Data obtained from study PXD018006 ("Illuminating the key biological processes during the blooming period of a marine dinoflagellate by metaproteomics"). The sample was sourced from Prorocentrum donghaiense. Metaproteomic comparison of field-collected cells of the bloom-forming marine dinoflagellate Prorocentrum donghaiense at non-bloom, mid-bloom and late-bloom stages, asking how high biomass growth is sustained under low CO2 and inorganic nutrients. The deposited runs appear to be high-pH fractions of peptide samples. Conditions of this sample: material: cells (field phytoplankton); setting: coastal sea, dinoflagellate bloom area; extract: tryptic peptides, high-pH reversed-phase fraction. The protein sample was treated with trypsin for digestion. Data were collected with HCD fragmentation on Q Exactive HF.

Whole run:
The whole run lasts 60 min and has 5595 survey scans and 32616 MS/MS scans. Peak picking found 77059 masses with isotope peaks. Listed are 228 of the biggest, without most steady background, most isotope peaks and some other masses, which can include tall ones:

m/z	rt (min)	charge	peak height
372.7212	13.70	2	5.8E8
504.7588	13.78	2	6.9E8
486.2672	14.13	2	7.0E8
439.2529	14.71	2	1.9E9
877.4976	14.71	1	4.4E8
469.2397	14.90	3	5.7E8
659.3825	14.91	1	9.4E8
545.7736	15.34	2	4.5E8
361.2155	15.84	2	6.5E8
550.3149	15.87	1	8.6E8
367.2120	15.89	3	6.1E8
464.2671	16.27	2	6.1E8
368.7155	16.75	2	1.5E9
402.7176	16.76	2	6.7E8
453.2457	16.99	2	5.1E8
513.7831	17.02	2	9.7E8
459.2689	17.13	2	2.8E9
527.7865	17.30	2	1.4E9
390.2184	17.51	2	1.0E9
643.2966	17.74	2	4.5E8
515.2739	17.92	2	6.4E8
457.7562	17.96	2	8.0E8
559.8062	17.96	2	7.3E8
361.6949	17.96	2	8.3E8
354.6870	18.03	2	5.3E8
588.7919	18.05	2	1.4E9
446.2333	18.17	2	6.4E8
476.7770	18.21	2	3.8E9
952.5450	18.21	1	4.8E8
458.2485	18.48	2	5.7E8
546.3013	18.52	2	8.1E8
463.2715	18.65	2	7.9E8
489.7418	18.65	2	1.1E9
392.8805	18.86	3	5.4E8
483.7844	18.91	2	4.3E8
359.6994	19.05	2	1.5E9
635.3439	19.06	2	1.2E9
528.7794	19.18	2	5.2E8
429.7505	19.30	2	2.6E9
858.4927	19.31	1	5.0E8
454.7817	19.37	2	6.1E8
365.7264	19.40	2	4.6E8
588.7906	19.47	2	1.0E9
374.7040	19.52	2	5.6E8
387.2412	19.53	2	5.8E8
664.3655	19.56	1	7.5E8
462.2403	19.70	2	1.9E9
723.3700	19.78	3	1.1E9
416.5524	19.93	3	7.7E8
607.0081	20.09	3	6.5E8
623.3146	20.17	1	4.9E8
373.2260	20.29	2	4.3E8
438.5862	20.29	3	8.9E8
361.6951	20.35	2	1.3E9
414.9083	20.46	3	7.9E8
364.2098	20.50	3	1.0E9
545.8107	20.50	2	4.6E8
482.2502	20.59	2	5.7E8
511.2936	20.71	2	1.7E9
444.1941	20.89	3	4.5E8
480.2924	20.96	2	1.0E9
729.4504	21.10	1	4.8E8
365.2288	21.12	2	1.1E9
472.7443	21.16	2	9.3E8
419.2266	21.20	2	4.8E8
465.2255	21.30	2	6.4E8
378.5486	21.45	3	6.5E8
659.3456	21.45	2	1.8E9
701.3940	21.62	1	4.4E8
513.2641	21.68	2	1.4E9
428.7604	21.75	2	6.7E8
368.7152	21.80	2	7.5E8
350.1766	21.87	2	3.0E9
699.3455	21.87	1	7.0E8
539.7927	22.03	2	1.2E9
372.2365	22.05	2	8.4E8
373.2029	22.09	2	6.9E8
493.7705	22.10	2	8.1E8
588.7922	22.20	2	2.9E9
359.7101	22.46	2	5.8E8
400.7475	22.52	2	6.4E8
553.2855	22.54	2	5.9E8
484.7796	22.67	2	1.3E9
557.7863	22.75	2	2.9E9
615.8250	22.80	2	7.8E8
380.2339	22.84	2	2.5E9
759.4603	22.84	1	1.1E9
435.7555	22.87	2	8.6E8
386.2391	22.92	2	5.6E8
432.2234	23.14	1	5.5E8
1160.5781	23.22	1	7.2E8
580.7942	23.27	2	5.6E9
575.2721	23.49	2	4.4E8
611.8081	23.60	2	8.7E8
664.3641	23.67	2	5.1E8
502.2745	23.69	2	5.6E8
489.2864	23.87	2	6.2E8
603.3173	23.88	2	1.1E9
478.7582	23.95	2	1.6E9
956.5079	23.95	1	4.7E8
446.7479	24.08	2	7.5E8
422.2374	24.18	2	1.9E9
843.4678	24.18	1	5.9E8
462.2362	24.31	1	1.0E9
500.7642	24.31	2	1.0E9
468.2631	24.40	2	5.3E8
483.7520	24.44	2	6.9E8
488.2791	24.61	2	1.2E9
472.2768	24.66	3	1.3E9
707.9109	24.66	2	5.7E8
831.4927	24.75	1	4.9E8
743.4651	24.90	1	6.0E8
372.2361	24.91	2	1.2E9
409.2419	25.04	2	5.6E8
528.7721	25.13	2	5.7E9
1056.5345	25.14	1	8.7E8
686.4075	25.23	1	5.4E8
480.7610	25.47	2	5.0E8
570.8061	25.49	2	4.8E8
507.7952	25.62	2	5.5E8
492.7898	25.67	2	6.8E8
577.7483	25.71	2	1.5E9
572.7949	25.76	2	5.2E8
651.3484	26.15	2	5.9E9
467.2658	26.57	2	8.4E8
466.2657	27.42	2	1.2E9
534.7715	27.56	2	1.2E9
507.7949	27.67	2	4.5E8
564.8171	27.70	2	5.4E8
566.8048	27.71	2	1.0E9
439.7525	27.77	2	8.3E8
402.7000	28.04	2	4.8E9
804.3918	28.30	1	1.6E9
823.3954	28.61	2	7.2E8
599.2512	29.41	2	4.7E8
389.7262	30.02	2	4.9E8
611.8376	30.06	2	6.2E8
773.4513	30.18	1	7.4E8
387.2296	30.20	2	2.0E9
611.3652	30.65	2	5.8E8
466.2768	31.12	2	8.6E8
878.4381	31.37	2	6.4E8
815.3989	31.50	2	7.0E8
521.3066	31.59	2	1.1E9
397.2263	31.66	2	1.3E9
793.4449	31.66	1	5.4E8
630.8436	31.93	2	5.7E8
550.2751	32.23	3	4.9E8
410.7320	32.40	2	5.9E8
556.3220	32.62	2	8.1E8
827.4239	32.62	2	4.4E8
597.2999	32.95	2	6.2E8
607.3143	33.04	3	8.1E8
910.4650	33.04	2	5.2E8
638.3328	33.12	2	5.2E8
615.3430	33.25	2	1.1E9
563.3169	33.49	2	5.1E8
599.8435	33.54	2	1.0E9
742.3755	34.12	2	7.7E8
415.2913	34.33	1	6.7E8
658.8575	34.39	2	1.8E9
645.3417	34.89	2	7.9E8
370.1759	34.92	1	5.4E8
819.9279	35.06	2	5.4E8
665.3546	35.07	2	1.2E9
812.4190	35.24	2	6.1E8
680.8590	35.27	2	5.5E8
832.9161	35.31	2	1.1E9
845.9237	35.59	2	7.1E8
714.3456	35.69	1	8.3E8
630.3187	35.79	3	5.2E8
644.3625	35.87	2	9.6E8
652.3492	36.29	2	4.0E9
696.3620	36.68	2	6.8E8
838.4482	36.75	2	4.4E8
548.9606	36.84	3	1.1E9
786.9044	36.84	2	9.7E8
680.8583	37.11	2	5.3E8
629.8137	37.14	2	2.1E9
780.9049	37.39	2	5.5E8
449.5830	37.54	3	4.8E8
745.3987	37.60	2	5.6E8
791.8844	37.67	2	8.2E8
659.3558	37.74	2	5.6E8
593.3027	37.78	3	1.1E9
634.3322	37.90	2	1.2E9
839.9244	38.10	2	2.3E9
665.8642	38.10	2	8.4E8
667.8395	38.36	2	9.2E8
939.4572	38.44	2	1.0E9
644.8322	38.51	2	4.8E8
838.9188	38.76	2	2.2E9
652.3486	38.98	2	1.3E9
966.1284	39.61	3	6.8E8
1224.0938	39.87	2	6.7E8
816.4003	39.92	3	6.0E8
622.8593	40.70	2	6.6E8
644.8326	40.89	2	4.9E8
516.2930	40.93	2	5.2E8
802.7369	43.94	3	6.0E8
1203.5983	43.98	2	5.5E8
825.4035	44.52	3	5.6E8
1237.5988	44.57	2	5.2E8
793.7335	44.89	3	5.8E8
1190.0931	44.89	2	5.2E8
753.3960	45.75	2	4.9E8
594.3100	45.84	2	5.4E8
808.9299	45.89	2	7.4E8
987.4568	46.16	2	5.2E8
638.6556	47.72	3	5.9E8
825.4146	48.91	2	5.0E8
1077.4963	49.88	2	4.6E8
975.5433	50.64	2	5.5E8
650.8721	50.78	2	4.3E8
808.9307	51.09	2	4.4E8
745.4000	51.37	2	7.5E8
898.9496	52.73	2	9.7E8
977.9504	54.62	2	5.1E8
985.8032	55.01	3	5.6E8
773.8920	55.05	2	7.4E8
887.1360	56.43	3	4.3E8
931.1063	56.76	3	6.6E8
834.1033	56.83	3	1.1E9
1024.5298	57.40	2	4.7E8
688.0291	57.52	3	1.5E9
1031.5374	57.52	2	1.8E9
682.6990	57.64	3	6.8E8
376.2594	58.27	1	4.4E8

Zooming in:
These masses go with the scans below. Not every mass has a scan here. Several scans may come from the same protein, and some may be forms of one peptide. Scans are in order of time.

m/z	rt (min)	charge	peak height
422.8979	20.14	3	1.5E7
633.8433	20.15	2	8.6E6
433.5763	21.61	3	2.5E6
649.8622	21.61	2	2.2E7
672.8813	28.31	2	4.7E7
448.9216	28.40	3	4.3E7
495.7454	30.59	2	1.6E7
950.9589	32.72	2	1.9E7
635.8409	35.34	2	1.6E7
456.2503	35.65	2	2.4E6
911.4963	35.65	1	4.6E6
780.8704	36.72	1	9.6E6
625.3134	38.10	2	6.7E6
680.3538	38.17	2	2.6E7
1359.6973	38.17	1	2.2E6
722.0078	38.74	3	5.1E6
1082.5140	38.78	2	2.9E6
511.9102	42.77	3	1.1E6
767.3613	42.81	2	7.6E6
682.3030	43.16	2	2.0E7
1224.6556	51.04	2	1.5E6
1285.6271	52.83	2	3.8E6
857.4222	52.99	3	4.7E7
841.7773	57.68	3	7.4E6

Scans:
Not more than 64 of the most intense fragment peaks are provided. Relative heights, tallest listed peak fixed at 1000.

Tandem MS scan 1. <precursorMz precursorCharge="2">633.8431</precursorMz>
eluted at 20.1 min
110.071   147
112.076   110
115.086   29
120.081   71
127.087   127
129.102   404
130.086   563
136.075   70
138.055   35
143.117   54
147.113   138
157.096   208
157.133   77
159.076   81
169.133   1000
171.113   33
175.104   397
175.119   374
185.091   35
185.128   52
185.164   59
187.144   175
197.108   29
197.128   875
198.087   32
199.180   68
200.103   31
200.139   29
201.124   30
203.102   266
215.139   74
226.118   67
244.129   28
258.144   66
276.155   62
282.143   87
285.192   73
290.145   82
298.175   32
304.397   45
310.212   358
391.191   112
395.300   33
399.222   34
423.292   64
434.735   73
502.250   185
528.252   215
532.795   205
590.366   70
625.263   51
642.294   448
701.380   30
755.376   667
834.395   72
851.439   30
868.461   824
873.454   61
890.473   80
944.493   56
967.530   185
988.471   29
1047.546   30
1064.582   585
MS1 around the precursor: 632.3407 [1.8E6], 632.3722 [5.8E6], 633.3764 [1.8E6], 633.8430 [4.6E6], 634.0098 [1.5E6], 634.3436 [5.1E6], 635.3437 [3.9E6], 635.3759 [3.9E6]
Explained peaks: [(175.119, "y1 +R"), (290.145, "y2 +D"), (391.191, "y3 +T"), (528.252, "y4 +H"), (642.294, "y5 +N"), (755.376, "y6 +L"), (868.461, "y7 +L"), (434.735, "y7^2"), (967.530, "y8 +V"), (1064.582, "y9 +P"), (532.795, "y9^2"), (203.102, "b2 +TT"), (399.222, "b4 +PV"), (625.263, "y5-17"), (851.439, "y7-17"), (1047.546, "y9-17"), (185.091, "b2-18"), (282.143, "b3-18"), (169.133, "internal PV-28"), (197.128, "internal PV"), (298.175, "internal TPV"), (310.212, "internal PVL"), (110.071, "immonium H")]
Best hit: TTPVLLNHTDR (0.99)
From: 26S proteasome non-ATPase regulatory subunit RPN1 C-terminal domain-containing protein (PCOR1329_LOCUS11768, A0ABN9QGN3, Prorocentrum cordatum)

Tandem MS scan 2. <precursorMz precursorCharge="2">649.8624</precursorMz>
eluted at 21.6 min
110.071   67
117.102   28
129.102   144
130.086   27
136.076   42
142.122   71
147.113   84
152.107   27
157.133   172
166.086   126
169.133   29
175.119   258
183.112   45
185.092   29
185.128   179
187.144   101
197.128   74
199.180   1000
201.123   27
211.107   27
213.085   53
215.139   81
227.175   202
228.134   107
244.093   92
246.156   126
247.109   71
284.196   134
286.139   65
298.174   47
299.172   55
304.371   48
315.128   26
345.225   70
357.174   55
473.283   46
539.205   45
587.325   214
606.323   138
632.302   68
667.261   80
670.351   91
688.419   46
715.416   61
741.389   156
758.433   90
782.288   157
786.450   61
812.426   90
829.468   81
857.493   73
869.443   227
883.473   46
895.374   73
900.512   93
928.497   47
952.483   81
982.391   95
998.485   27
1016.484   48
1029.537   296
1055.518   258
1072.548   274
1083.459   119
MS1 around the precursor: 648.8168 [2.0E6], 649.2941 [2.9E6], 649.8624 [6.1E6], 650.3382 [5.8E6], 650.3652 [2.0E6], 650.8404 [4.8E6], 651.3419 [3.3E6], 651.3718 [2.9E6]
Explained peaks: [(175.119, "y1 +R"), (246.156, "y2 +A"), (345.225, "y3 +V"), (473.283, "y4 +Q"), (587.325, "y5 +N"), (758.433, "y6 +K(+43.01)"), (829.468, "y7 +A"), (1072.548, "y10 +GDA"), (227.175, "b2 +LI"), (284.196, "b3 +G"), (883.473, "y8-17"), (1055.518, "y10-17"), (199.180, "a2"), (228.134, "internal QV"), (244.093, "internal GDA"), (286.139, "internal IGD"), (299.172, "internal QVA"), (315.128, "internal GDAA"), (357.174, "internal IGDA")]
Best hit: LIGDAAK(+43.01)NQVAR (0.90)
From: Heat shock protein 70 (PCOR1329_LOCUS26384, A0ABN9S5Q2, Prorocentrum cordatum)

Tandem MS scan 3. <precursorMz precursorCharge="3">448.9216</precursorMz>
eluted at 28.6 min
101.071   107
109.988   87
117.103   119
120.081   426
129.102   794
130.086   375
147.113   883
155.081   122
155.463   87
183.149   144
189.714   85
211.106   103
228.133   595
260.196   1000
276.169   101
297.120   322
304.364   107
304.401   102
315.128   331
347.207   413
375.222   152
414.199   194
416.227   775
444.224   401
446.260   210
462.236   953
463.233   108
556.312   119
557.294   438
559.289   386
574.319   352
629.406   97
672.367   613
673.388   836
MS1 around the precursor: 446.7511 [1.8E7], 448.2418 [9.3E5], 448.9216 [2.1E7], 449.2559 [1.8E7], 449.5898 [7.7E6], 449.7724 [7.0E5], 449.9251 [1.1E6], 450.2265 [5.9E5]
Explained peaks: [(147.113, "y1 +K"), (260.196, "y2 +I"), (375.222, "y3 +D"), (446.260, "y4 +A"), (574.319, "y5 +Q"), (673.388, "y6 +V"), (276.169, "b2 +KF"), (347.207, "b3 +A"), (462.236, "b4 +D"), (559.289, "b5 +P"), (672.367, "b6 +I"), (129.102, "y1-18"), (130.086, "y1-17"), (556.312, "y5-18"), (557.294, "y5-17"), (444.224, "b4-18"), (228.133, "internal VQ"), (315.128, "internal QAD"), (414.199, "internal VQAD"), (101.071, "immonium Q"), (120.081, "immonium F")]
Best hit: KFADPIVQADIK (0.99)
From: Heat shock protein 70 (PCOR1329_LOCUS26384, A0ABN9S5Q2, Prorocentrum cordatum)

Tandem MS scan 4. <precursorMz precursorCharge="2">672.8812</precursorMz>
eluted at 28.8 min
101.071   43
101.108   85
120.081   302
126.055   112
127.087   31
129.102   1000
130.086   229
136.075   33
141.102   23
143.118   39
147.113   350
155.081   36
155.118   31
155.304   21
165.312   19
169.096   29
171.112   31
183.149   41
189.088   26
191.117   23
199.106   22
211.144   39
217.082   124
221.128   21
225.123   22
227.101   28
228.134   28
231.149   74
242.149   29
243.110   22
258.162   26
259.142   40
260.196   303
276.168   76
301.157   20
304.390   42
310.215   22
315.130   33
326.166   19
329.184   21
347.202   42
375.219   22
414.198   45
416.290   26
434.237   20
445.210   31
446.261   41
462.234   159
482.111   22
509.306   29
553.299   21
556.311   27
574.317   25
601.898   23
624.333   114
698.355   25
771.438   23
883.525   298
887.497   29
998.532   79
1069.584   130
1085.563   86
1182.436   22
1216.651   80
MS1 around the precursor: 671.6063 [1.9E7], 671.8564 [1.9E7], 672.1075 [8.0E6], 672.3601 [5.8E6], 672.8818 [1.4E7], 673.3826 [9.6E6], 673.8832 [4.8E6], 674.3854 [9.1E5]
The same neutral mass as scan 3, at another charge and at about the same time. Recurring here: scan 3's b2, b3, b4, y1, y2, y3, y4 and y5.
Explained peaks: [(147.113, "y1 +K"), (260.196, "y2 +I"), (375.219, "y3 +D"), (446.261, "y4 +A"), (574.317, "y5 +Q"), (883.525, "y8 +PIV"), (1069.584, "y10 +AD"), (1216.651, "y11 +F"), (276.168, "b2 +KF"), (347.202, "b3 +A"), (462.234, "b4 +D"), (771.438, "b7 +PIV"), (1085.563, "b10 +QAD"), (129.102, "y1-18"), (130.086, "y1-17"), (556.311, "y5-18"), (258.162, "b2-18"), (259.142, "b2-17"), (445.210, "b4-17"), (101.108, "a1"), (434.237, "a4"), (183.149, "internal PI-28"), (211.144, "internal PI"), (228.134, "internal VQ"), (315.130, "internal QAD"), (414.198, "internal VQAD"), (509.306, "internal PIVQA"), (624.333, "internal PIVQAD"), (101.071, "immonium Q"), (120.081, "immonium F")]
Best hit: KFADPIVQADIK (0.99)
From: Heat shock protein 70 (PCOR1329_LOCUS26384, A0ABN9S5Q2, Prorocentrum cordatum)

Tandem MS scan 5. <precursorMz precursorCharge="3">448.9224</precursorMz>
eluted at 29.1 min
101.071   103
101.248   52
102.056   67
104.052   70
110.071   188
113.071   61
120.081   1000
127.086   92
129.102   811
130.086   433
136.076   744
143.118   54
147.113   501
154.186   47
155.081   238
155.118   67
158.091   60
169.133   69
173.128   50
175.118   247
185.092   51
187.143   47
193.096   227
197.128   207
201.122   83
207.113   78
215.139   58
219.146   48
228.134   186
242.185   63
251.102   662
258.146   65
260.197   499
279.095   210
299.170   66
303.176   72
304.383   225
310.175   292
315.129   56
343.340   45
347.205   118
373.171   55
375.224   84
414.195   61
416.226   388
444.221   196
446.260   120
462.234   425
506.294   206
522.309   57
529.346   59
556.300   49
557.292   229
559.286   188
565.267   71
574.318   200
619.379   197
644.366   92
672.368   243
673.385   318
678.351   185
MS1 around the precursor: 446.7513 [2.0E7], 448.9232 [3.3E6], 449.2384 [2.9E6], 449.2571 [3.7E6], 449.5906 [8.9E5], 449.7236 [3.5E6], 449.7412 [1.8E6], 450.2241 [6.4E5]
Same precursor as scan 3. Recurring here: that scan's b5, b6, y1, y2, y3, y4, y5 and y6.
Explained peaks: [(147.113, "y1 +K"), (260.197, "y2 +I"), (375.224, "y3 +D"), (446.260, "y4 +A"), (574.318, "y5 +Q"), (673.385, "y6 +V"), (347.205, "b3 +KFA"), (462.234, "b4 +D"), (559.286, "b5 +P"), (672.368, "b6 +I"), (129.102, "y1-18"), (130.086, "y1-17"), (242.185, "y2-18"), (557.292, "y5-17"), (444.221, "b4-18"), (299.170, "internal VQA"), (315.129, "internal QAD"), (414.195, "internal VQAD"), (101.071, "immonium Q"), (120.081, "immonium F")]
Best hit: KFADPIVQADIK (0.99)
From: Heat shock protein 70 (PCOR1329_LOCUS26384, A0ABN9S5Q2, Prorocentrum cordatum)

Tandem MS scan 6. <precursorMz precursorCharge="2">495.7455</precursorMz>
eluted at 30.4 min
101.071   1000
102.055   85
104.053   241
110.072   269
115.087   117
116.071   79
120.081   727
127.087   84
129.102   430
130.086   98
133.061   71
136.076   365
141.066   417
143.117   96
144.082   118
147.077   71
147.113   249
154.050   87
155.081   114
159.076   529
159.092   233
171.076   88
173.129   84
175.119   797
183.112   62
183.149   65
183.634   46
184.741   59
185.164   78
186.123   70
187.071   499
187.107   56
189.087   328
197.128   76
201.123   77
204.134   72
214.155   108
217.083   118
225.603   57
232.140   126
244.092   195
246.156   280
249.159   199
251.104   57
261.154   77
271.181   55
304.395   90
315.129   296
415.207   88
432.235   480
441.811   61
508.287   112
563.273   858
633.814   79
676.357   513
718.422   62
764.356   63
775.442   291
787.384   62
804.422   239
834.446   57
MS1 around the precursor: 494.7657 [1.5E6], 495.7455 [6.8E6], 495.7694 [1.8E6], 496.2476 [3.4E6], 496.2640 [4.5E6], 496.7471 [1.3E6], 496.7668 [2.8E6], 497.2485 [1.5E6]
Explained peaks: [(175.119, "y1 +R"), (246.156, "y2 +A"), (432.235, "y3 +W"), (563.273, "y4 +M"), (676.357, "y5 +L"), (804.422, "y6 +Q"), (187.071, "b2 +AD"), (315.129, "b3 +Q"), (415.207, "y3-17"), (787.384, "y6-17"), (159.076, "a2"), (244.092, "internal DQ"), (101.071, "immonium Q"), (104.053, "immonium M"), (159.092, "immonium W")]
Best hit: ADQLMWAR (0.99)
From: glycine--tRNA ligase (PCOR1329_LOCUS76937, A0ABN9XI67, Prorocentrum cordatum)

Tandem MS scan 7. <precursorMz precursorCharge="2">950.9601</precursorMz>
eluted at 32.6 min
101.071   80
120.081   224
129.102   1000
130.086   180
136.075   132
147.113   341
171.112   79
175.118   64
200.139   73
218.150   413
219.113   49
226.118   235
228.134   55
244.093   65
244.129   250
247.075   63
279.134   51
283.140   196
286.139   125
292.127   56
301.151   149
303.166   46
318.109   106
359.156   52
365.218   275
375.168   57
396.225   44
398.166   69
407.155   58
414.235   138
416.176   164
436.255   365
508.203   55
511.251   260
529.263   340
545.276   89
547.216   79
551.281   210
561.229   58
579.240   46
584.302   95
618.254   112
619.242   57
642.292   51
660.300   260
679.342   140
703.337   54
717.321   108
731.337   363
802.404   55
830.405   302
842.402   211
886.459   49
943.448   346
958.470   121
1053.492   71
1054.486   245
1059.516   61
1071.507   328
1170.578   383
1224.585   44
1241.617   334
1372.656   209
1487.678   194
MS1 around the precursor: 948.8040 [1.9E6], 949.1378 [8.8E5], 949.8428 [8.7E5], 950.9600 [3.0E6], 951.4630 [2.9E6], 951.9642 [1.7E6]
Explained peaks: no assignments
Best hit: no peptide assigned

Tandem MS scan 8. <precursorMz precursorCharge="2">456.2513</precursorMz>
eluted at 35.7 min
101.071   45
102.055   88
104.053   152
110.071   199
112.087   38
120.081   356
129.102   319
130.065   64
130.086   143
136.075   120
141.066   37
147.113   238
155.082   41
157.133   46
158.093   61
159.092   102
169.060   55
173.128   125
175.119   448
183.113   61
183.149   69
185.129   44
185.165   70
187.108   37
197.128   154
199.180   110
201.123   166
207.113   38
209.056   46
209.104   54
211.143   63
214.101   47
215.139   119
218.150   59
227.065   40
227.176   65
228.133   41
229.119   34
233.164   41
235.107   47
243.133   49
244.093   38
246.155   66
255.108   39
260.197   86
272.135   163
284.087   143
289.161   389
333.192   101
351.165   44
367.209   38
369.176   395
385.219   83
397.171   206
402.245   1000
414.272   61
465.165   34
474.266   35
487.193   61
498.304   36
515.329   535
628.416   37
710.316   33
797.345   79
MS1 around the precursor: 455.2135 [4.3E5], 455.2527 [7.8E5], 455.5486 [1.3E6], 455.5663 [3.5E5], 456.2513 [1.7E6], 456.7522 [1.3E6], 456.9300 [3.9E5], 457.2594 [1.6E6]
Explained peaks: [(175.119, "y1 +R"), (289.161, "y2 +N"), (402.245, "y3 +L"), (515.329, "y4 +L"), (628.416, "y5 +L"), (169.060, "b2 +(-17.03)-QG"), (284.087, "b3 +D"), (397.171, "b4 +L"), (158.093, "y1-17"), (272.135, "y2-17"), (385.219, "y3-17"), (498.304, "y4-17"), (141.066, "a2"), (369.176, "a4"), (199.180, "internal LL-28"), (201.123, "internal DL-28"), (227.176, "internal LL"), (228.133, "internal LN"), (229.119, "internal DL"), (101.071, "immonium Q"), (112.087, "immonium R-17")]
Best hit: (-17.03)-QGDLLLNR (0.95)
From: PCI domain-containing protein (PCOR1329_LOCUS40557, A0ABN9TNP5, Prorocentrum cordatum)

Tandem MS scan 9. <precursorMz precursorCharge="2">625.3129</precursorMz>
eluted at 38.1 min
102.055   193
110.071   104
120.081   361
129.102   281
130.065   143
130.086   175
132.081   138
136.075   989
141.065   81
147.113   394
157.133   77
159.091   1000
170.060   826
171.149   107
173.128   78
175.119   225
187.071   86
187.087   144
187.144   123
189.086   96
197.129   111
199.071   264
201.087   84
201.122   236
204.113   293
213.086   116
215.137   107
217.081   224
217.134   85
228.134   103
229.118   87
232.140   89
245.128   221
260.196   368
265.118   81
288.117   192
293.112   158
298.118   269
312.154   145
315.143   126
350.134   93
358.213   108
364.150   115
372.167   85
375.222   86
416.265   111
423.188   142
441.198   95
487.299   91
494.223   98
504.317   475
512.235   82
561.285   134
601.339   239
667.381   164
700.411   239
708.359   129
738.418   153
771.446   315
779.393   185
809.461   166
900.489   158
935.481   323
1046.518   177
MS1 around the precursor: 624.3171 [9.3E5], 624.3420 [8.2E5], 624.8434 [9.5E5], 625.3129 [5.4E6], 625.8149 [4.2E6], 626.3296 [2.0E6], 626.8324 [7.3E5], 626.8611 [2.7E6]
Explained peaks: [(147.113, "y1 +K"), (260.196, "y2 +L"), (375.222, "y3 +D"), (561.285, "y5 +AD"), (708.359, "y6 +F"), (779.393, "y7 +A"), (935.481, "y9 +GV"), (315.143, "b2 +WQ"), (372.167, "b3 +G"), (129.102, "y1-18"), (130.086, "y1-17"), (1046.518, "y10-17"), (298.118, "b2-17"), (228.134, "internal GVA"), (120.081, "immonium F"), (159.091, "immonium W")]
Best hit: WQGVAFADDLK (0.99)
From: Ubiquitin-like domain-containing protein (PCOR1329_LOCUS11621, A0ABN9QIR4, Prorocentrum cordatum)

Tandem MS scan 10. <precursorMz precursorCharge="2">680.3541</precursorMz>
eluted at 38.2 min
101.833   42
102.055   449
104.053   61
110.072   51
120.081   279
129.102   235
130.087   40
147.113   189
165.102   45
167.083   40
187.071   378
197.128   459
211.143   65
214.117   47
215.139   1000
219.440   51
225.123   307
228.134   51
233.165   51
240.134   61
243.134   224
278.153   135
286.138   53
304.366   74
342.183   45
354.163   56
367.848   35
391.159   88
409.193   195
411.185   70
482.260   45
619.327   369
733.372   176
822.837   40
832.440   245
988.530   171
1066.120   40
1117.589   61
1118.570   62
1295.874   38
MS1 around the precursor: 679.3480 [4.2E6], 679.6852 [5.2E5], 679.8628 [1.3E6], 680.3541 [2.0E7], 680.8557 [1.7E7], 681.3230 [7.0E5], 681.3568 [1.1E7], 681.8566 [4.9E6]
Explained peaks: [(147.113, "y1 +K"), (278.153, "y2 +M"), (409.193, "y3 +M"), (619.327, "y5 +PI"), (733.372, "y6 +N"), (832.440, "y7 +V"), (988.530, "y9 +GV"), (243.134, "b2 +EL"), (129.102, "y1-18"), (130.087, "y1-17"), (225.123, "b2-18"), (354.163, "b3-18"), (411.185, "b4-18"), (102.055, "a1"), (215.139, "a2"), (187.071, "internal EG"), (211.143, "internal PI"), (214.117, "internal VN"), (286.138, "internal EGV"), (342.183, "internal PIM"), (104.053, "immonium M")]
Best hit: ELEGVVNPIMMK (0.99)
From: a variant or close relative of Heat shock protein 70 (PCOR1329_LOCUS26384, A0ABN9S5Q2, Prorocentrum cordatum)

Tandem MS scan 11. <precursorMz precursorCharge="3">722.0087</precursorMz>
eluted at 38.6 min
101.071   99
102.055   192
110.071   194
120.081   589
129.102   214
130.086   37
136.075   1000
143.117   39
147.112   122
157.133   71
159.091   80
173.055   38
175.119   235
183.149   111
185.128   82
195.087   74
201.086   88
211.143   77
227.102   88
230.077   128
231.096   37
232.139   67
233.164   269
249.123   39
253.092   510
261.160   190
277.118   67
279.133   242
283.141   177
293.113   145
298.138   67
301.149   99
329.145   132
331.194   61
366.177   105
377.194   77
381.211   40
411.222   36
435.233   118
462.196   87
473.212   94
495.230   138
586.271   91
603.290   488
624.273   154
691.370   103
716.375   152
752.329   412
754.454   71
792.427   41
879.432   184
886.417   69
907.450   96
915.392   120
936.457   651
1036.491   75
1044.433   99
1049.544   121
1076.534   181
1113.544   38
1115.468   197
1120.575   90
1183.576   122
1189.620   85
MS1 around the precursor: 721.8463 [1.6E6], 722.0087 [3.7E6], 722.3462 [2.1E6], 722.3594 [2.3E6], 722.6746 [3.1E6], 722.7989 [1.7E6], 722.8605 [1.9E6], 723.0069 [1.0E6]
Explained peaks: [(175.119, "y1 +R"), (377.194, "y3 +AM"), (603.290, "y5 +PE"), (716.375, "y6 +L"), (879.432, "y7 +Y"), (936.457, "y8 +G"), (1049.544, "y9 +L"), (1120.575, "y10 +A"), (195.087, "b2 +HG"), (495.230, "b6"), (624.273, "b7 +E"), (752.329, "b8 +Q"), (915.392, "b9 +Y"), (1044.433, "b10 +E"), (1115.468, "b11 +A"), (586.271, "y5-17"), (157.133, "internal AL-28"), (183.149, "internal LP-28"), (185.128, "internal AL"), (201.086, "internal AE"), (211.143, "internal LP"), (227.102, "internal PE"), (293.113, "internal YE"), (298.138, "internal PEA"), (301.149, "internal ATGA"), (329.145, "internal AEQ"), (411.222, "internal LPEA"), (101.071, "immonium Q"), (102.055, "immonium E"), (110.071, "immonium H"), (136.075, "immonium Y")]
Best hit: HGATGAEQYEALGYLPEAMR (0.99)
From: glutamate--tRNA ligase (PCOR1329_LOCUS40894, A0ABN9TNV8, Prorocentrum cordatum)

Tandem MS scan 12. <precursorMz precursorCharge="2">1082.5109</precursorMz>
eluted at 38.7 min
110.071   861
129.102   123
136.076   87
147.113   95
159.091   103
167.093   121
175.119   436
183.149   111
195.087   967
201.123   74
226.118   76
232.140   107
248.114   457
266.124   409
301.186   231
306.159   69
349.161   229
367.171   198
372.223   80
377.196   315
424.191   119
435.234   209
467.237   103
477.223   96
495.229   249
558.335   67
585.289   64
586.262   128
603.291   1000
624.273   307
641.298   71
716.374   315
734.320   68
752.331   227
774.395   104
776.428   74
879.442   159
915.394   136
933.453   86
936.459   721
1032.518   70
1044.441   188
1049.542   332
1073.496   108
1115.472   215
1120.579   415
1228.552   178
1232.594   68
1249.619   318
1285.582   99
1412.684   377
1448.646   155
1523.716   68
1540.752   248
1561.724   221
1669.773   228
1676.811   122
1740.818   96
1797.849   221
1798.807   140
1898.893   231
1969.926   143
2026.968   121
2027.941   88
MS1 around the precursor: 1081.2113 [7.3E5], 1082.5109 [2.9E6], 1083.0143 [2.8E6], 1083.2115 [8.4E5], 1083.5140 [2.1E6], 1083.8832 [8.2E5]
The same neutral mass as scan 11, at another charge and at about the same time. The peaks in common include that scan's y1, y3, y5, y6, y7, y8, y9 and y10.
Explained peaks: [(175.119, "y1 +R"), (306.159, "y2 +M"), (377.196, "y3 +A"), (603.291, "y5 +PE"), (716.374, "y6 +L"), (879.442, "y7 +Y"), (936.459, "y8 +G"), (1049.542, "y9 +L"), (1120.579, "y10 +A"), (1249.619, "y11 +E"), (1412.684, "y12 +Y"), (1540.752, "y13 +Q"), (1669.773, "y14 +E"), (1740.818, "y15 +A"), (1797.849, "y16 +G"), (1898.893, "y17 +T"), (1969.926, "y18 +A"), (2026.968, "y19 +G"), (195.087, "b2 +HG"), (266.124, "b3 +A"), (367.171, "b4 +T"), (424.191, "b5 +G"), (495.229, "b6 +A"), (624.273, "b7 +E"), (752.331, "b8 +Q"), (915.394, "b9 +Y"), (1044.441, "b10 +E"), (1115.472, "b11 +A"), (1228.552, "b12 +L"), (1285.582, "b13 +G"), (1448.646, "b14 +Y"), (1561.724, "b15 +L"), (586.262, "y5-17"), (1032.518, "y9-17"), (1232.594, "y11-17"), (1523.716, "y13-17"), (248.114, "b3-18"), (349.161, "b4-18"), (477.223, "b6-18"), (734.320, "b8-18"), (167.093, "a2"), (467.237, "a6"), (1073.496, "parent-18^2"), (110.071, "immonium H"), (136.076, "immonium Y")]
Best hit: HGATGAEQYEALGYLPEAMR (0.99)
From: glutamate--tRNA ligase (PCOR1329_LOCUS40894, A0ABN9TNV8, Prorocentrum cordatum)

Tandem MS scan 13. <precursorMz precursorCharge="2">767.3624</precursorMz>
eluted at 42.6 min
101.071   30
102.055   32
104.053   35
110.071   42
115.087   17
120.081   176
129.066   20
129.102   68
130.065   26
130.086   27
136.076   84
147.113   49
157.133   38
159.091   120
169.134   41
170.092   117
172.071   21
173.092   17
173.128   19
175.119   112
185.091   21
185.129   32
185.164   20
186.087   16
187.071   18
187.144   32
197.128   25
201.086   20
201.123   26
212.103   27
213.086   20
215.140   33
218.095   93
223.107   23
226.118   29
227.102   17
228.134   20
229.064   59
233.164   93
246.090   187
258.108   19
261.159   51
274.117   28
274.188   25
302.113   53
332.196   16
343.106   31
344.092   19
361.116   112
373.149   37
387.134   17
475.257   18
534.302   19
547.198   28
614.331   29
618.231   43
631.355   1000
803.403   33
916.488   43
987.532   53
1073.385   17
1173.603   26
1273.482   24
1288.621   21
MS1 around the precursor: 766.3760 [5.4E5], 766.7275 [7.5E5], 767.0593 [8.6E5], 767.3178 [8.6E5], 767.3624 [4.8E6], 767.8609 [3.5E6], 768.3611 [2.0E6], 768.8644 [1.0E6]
Explained peaks: [(175.119, "y1 +R"), (274.188, "y2 +V"), (534.302, "y4 +PY"), (631.355, "y5 +P"), (803.403, "y7 +GD"), (916.488, "y8 +L"), (987.532, "y9 +A"), (1173.603, "y10 +W"), (1288.621, "y11 +D"), (246.090, "b2 +NM"), (361.116, "b3 +D"), (547.198, "b4 +W"), (618.231, "b5 +A"), (614.331, "y5-17"), (229.064, "b2-17"), (343.106, "b3-18"), (344.092, "b3-17"), (218.095, "a2"), (157.133, "internal AL-28"), (185.091, "internal DP-28"), (185.129, "internal AL"), (213.086, "internal DP"), (274.117, "internal DW-28"), (302.113, "internal DW"), (373.149, "internal DWA"), (104.053, "immonium M"), (136.076, "immonium Y"), (159.091, "immonium W")]
Best hit: NMDWALGDPPYVR (0.99)
From: Starch synthase catalytic domain-containing protein (PCOR1329_LOCUS57041, A0ABN9VEB3, Prorocentrum cordatum)

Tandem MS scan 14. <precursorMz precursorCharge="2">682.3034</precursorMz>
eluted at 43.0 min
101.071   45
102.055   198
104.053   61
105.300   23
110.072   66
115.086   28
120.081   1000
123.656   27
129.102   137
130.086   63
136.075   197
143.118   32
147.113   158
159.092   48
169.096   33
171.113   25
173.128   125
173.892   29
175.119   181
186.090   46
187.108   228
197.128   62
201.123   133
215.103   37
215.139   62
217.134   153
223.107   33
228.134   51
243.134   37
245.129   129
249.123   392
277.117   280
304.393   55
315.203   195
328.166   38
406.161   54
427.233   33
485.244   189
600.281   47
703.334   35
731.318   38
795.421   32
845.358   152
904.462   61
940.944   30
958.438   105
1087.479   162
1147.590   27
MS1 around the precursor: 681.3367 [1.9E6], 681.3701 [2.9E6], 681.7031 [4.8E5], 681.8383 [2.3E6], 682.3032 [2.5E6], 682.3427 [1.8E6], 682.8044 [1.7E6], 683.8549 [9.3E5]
Explained peaks: [(175.119, "y1 +R"), (485.244, "y3 +YF"), (600.281, "y4 +D"), (731.318, "y5 +M"), (845.358, "y6 +N"), (958.438, "y7 +L"), (1087.479, "y8 +E"), (277.117, "b2 +FE"), (406.161, "b3 +E"), (249.123, "a2"), (215.139, "internal EL-28"), (228.134, "internal LN"), (243.134, "internal EL"), (102.055, "immonium E"), (104.053, "immonium M"), (120.081, "immonium F"), (136.075, "immonium Y")]
Best hit: FEELNMDYFR (0.99)
From: Heat shock protein 70 (PCOR1329_LOCUS26384, A0ABN9S5Q2, Prorocentrum cordatum)

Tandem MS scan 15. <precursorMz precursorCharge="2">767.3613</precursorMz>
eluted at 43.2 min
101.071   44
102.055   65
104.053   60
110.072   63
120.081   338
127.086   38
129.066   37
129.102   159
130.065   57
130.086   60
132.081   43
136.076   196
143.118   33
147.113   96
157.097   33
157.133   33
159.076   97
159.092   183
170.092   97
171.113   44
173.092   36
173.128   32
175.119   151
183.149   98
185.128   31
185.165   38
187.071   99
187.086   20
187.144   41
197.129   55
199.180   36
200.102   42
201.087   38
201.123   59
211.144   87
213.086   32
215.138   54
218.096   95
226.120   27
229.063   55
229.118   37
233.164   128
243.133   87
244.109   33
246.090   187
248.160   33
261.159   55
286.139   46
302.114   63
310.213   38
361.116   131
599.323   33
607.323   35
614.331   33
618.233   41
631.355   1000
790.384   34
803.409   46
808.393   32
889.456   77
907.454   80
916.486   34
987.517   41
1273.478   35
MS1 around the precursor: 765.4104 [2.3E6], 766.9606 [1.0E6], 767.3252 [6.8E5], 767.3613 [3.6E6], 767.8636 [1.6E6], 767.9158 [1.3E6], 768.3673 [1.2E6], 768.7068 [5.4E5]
The same precursor as scan 13. The peaks in common include that scan's b2, b3, b5, y1, y5, y7, y8 and y9.
Explained peaks: [(175.119, "y1 +R"), (631.355, "y5"), (803.409, "y7 +GD"), (916.486, "y8 +L"), (987.517, "y9 +A"), (246.090, "b2 +NM"), (361.116, "b3 +D"), (618.233, "b5 +WA"), (614.331, "y5-17"), (229.063, "b2-17"), (218.096, "a2"), (143.118, "internal LG-28"), (157.133, "internal AL-28"), (171.113, "internal LG"), (185.128, "internal AL"), (213.086, "internal DP"), (286.139, "internal LGD"), (302.114, "internal DW"), (104.053, "immonium M"), (136.076, "immonium Y"), (159.092, "immonium W")]
Best hit: NMDWALGDPPYVR (0.99)
From: Starch synthase catalytic domain-containing protein (PCOR1329_LOCUS57041, A0ABN9VEB3, Prorocentrum cordatum)

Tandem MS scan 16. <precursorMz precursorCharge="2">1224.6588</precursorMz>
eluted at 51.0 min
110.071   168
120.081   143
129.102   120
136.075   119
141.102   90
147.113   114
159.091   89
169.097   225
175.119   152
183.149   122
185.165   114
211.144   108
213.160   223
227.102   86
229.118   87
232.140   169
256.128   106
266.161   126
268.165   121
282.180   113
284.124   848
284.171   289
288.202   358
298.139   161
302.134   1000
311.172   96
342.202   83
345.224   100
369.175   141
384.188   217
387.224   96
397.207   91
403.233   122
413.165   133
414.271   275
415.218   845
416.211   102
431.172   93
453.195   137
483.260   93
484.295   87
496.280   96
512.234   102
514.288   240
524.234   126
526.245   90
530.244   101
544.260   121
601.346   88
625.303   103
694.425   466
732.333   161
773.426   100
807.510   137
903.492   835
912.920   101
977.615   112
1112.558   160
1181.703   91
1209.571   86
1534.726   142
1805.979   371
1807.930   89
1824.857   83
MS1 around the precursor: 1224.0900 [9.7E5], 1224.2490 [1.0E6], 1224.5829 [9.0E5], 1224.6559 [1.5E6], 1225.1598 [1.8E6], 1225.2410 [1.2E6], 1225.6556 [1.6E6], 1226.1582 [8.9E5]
Explained peaks: no assignments
Best hit: unknown

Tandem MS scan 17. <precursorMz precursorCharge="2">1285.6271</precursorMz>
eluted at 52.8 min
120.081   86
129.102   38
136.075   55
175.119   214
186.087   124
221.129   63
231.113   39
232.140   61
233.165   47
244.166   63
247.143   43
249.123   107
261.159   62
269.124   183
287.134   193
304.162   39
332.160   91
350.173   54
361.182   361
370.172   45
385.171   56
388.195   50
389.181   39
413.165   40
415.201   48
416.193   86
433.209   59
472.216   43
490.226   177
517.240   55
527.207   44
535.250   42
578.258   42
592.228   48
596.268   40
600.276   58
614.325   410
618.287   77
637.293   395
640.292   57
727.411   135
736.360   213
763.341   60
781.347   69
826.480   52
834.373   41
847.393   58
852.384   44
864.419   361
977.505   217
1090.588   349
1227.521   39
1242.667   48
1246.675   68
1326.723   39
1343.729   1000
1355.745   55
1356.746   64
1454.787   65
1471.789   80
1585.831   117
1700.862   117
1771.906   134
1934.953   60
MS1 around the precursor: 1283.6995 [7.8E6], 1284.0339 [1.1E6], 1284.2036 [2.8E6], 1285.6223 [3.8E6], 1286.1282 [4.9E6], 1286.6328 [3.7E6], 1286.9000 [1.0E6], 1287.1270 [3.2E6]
Explained peaks: [(175.119, "y1 +R"), (304.162, "y2 +E"), (361.182, "y3 +G"), (490.226, "y4 +E"), (637.293, "y5 +F"), (736.360, "y6 +V"), (864.419, "y7 +Q"), (977.505, "y8 +I"), (1090.588, "y9 +L"), (1246.675, "y11 +GV"), (1343.729, "y12 +P"), (1471.789, "y13 +Q"), (1585.831, "y14 +N"), (1700.862, "y15 +D"), (1771.906, "y16 +A"), (1934.953, "y17 +Y"), (186.087, "b2 +GQ"), (287.134, "b3 +T"), (535.250, "b5 +FT"), (1227.521, "b11"), (472.216, "y4-18"), (847.393, "y7-17"), (269.124, "b3-18"), (416.193, "b4-18"), (517.240, "b5-18"), (618.287, "b6-18"), (781.347, "b7-18"), (852.384, "b8-18"), (221.129, "internal TF-28"), (231.113, "internal TF-18"), (247.143, "internal VF"), (249.123, "internal TF"), (332.160, "internal TFT-18"), (350.173, "internal TFT"), (433.209, "internal VFEG"), (120.081, "immonium F"), (136.075, "immonium Y")]
Best hit: GQTFTTYADNQPGVLIQVFEGER (0.99)
From: Heat shock protein 70 (PCOR1329_LOCUS26384, A0ABN9S5Q2, Prorocentrum cordatum)

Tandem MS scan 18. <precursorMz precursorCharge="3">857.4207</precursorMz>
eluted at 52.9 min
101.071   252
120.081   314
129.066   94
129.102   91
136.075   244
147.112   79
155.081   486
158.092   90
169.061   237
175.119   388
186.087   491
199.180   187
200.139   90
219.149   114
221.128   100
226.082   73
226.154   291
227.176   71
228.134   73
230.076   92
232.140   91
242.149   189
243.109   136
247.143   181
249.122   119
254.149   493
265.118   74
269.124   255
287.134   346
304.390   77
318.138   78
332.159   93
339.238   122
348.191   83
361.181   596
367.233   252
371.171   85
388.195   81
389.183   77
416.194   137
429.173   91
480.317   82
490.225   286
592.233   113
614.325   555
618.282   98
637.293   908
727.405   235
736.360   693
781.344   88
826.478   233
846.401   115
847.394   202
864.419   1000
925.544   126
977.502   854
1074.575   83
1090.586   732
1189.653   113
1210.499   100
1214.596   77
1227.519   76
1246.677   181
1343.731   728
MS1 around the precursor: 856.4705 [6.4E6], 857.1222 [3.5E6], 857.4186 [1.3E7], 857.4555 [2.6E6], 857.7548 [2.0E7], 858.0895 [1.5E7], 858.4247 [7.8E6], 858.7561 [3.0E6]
The same neutral mass as scan 17, in a different charge state and at about the same time. Shared peaks include scan 17's y4, y5, y6, y7, y8, y9, y11 and y12.
Explained peaks: [(175.119, "y1 +R"), (361.181, "y3 +GE"), (490.225, "y4 +E"), (637.293, "y5 +F"), (736.360, "y6 +V"), (864.419, "y7 +Q"), (977.502, "y8 +I"), (1090.586, "y9 +L"), (1189.653, "y10 +V"), (1246.677, "y11 +G"), (1343.731, "y12 +P"), (186.087, "b2 +GQ"), (287.134, "b3 +T"), (1227.519, "b11"), (846.401, "y7-18"), (847.394, "y7-17"), (169.061, "b2-17"), (269.124, "b3-18"), (416.194, "b4-18"), (618.282, "b6-18"), (781.344, "b7-18"), (1210.499, "b11-17"), (158.092, "a2"), (155.081, "internal PG"), (199.180, "internal LI-28"), (200.139, "internal QV-28"), (219.149, "internal VF-28"), (221.128, "internal TF-28"), (227.176, "internal LI"), (228.134, "internal QV"), (230.076, "internal DN"), (242.149, "internal IQ"), (243.109, "internal NQ"), (247.143, "internal VF"), (249.122, "internal TF"), (254.149, "internal PGV"), (265.118, "internal TY"), (367.233, "internal PGVL"), (429.173, "internal ADNQ"), (480.317, "internal PGVLI"), (101.071, "immonium Q"), (120.081, "immonium F"), (136.075, "immonium Y")]
Best hit: GQTFTTYADNQPGVLIQVFEGER (0.99)
From: Heat shock protein 70 (PCOR1329_LOCUS26384, A0ABN9S5Q2, Prorocentrum cordatum)

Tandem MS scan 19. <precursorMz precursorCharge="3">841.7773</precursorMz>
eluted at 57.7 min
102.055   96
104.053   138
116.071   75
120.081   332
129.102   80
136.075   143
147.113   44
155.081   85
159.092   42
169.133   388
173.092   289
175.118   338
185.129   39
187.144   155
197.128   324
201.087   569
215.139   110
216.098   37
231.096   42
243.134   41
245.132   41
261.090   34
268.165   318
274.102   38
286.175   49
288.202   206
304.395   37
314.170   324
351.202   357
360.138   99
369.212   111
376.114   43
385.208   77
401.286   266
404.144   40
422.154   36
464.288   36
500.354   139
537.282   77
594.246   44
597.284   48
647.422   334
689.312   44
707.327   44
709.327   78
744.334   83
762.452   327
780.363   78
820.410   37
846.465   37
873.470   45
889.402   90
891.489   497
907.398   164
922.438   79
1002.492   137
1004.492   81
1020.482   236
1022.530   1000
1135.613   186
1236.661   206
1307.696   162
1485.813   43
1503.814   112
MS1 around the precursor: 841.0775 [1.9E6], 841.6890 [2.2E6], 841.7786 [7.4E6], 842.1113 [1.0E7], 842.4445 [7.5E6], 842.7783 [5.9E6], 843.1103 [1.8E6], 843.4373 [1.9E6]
Explained peaks: [(175.118, "y1 +R"), (288.202, "y2 +L"), (401.286, "y3 +I"), (500.354, "y4 +V"), (647.422, "y5 +F"), (762.452, "y6 +D"), (891.489, "y7 +E"), (1022.530, "y8 +M"), (1135.613, "y9 +I"), (1236.661, "y10 +T"), (1307.696, "y11 +A"), (1503.814, "y13 +PV"), (201.087, "b2 +AE"), (314.170, "b3 +L"), (385.208, "b4 +A"), (744.334, "b7 +TEE"), (907.398, "b8 +Y"), (1020.482, "b9 +L"), (1485.813, "y13-18"), (597.284, "b6-18"), (173.092, "a2"), (286.175, "a3"), (169.133, "internal PV-28"), (185.129, "internal LA"), (187.144, "internal TI-28"), (197.128, "internal PV"), (215.139, "internal TI"), (231.096, "internal TE"), (243.134, "internal EL"), (245.132, "internal IM"), (261.090, "internal ME"), (268.165, "internal PVA"), (360.138, "internal TEE"), (369.212, "internal PVAT"), (376.114, "internal MED"), (404.144, "internal EEY-18"), (422.154, "internal EEY"), (102.055, "immonium E"), (104.053, "immonium M"), (120.081, "immonium F"), (136.075, "immonium Y")]
Best hit: AELATEEYLPVATIMEDFVILR (0.99)
From: 26S proteasome non-ATPase regulatory subunit RPN1 C-terminal domain-containing protein (PCOR1329_LOCUS11768, A0ABN9QGN3, Prorocentrum cordatum)

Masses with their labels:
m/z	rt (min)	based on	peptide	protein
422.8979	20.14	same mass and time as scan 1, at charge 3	TTPVLLNHTDR	26S proteasome non-ATPase regulatory subunit RPN1 C-terminal domain-containing protein (A0ABN9QGN3)
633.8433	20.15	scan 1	TTPVLLNHTDR	26S proteasome non-ATPase regulatory subunit RPN1 C-terminal domain-containing protein (A0ABN9QGN3)
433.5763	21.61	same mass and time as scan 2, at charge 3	LIGDAAK(+43.01)NQVAR	Heat shock protein 70 (A0ABN9S5Q2)
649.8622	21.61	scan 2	LIGDAAK(+43.01)NQVAR	Heat shock protein 70 (A0ABN9S5Q2)
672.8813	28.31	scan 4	KFADPIVQADIK	Heat shock protein 70 (A0ABN9S5Q2)
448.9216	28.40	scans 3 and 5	KFADPIVQADIK	Heat shock protein 70 (A0ABN9S5Q2)
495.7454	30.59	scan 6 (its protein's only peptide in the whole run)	ADQLMWAR	glycine--tRNA ligase (A0ABN9XI67) (rests on one peptide)
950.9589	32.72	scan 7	unassigned	-
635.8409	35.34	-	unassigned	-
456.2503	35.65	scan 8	(-17.03)-QGDLLLNR	PCI domain-containing protein (A0ABN9TNP5)
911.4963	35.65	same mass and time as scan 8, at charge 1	(-17.03)-QGDLLLNR	PCI domain-containing protein (A0ABN9TNP5)
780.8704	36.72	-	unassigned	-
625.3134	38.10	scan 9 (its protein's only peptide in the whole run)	WQGVAFADDLK	Ubiquitin-like domain-containing protein (A0ABN9QIR4) (rests on one peptide)
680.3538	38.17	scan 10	ELEGVVNPIMMK	a variant or close relative of Heat shock protein 70 (A0ABN9S5Q2)
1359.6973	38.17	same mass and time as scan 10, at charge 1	ELEGVVNPIMMK	a variant or close relative of Heat shock protein 70 (A0ABN9S5Q2)
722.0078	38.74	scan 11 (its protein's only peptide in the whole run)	HGATGAEQYEALGYLPEAMR	glutamate--tRNA ligase (A0ABN9TNV8) (rests on one peptide)
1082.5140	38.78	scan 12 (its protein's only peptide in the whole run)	HGATGAEQYEALGYLPEAMR	glutamate--tRNA ligase (A0ABN9TNV8) (rests on one peptide)
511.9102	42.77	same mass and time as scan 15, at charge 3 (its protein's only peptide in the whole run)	NMDWALGDPPYVR	Starch synthase catalytic domain-containing protein (A0ABN9VEB3) (rests on one peptide)
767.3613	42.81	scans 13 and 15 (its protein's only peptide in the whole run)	NMDWALGDPPYVR	Starch synthase catalytic domain-containing protein (A0ABN9VEB3) (rests on one peptide)
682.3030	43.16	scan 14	FEELNMDYFR	Heat shock protein 70 (A0ABN9S5Q2)
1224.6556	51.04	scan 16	unassigned	-
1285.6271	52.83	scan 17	GQTFTTYADNQPGVLIQVFEGER	Heat shock protein 70 (A0ABN9S5Q2)
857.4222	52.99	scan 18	GQTFTTYADNQPGVLIQVFEGER	Heat shock protein 70 (A0ABN9S5Q2)
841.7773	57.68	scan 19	AELATEEYLPVATIMEDFVILR	26S proteasome non-ATPase regulatory subunit RPN1 C-terminal domain-containing protein (A0ABN9QGN3)

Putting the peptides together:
- Scans 1 and 19: 2 peptides of 26S proteasome non-ATPase regulatory subunit RPN1 C-terminal domain-containing protein (PCOR1329_LOCUS11768, A0ABN9QGN3, Prorocentrum cordatum). These scans cover residues 70-102 of its 649 residues.
- Scans 2, 3, 4, 5, 10, 14, 17 and 18: 5 peptides of Heat shock protein 70 (PCOR1329_LOCUS26384, A0ABN9S5Q2, Prorocentrum cordatum) or of its close relatives.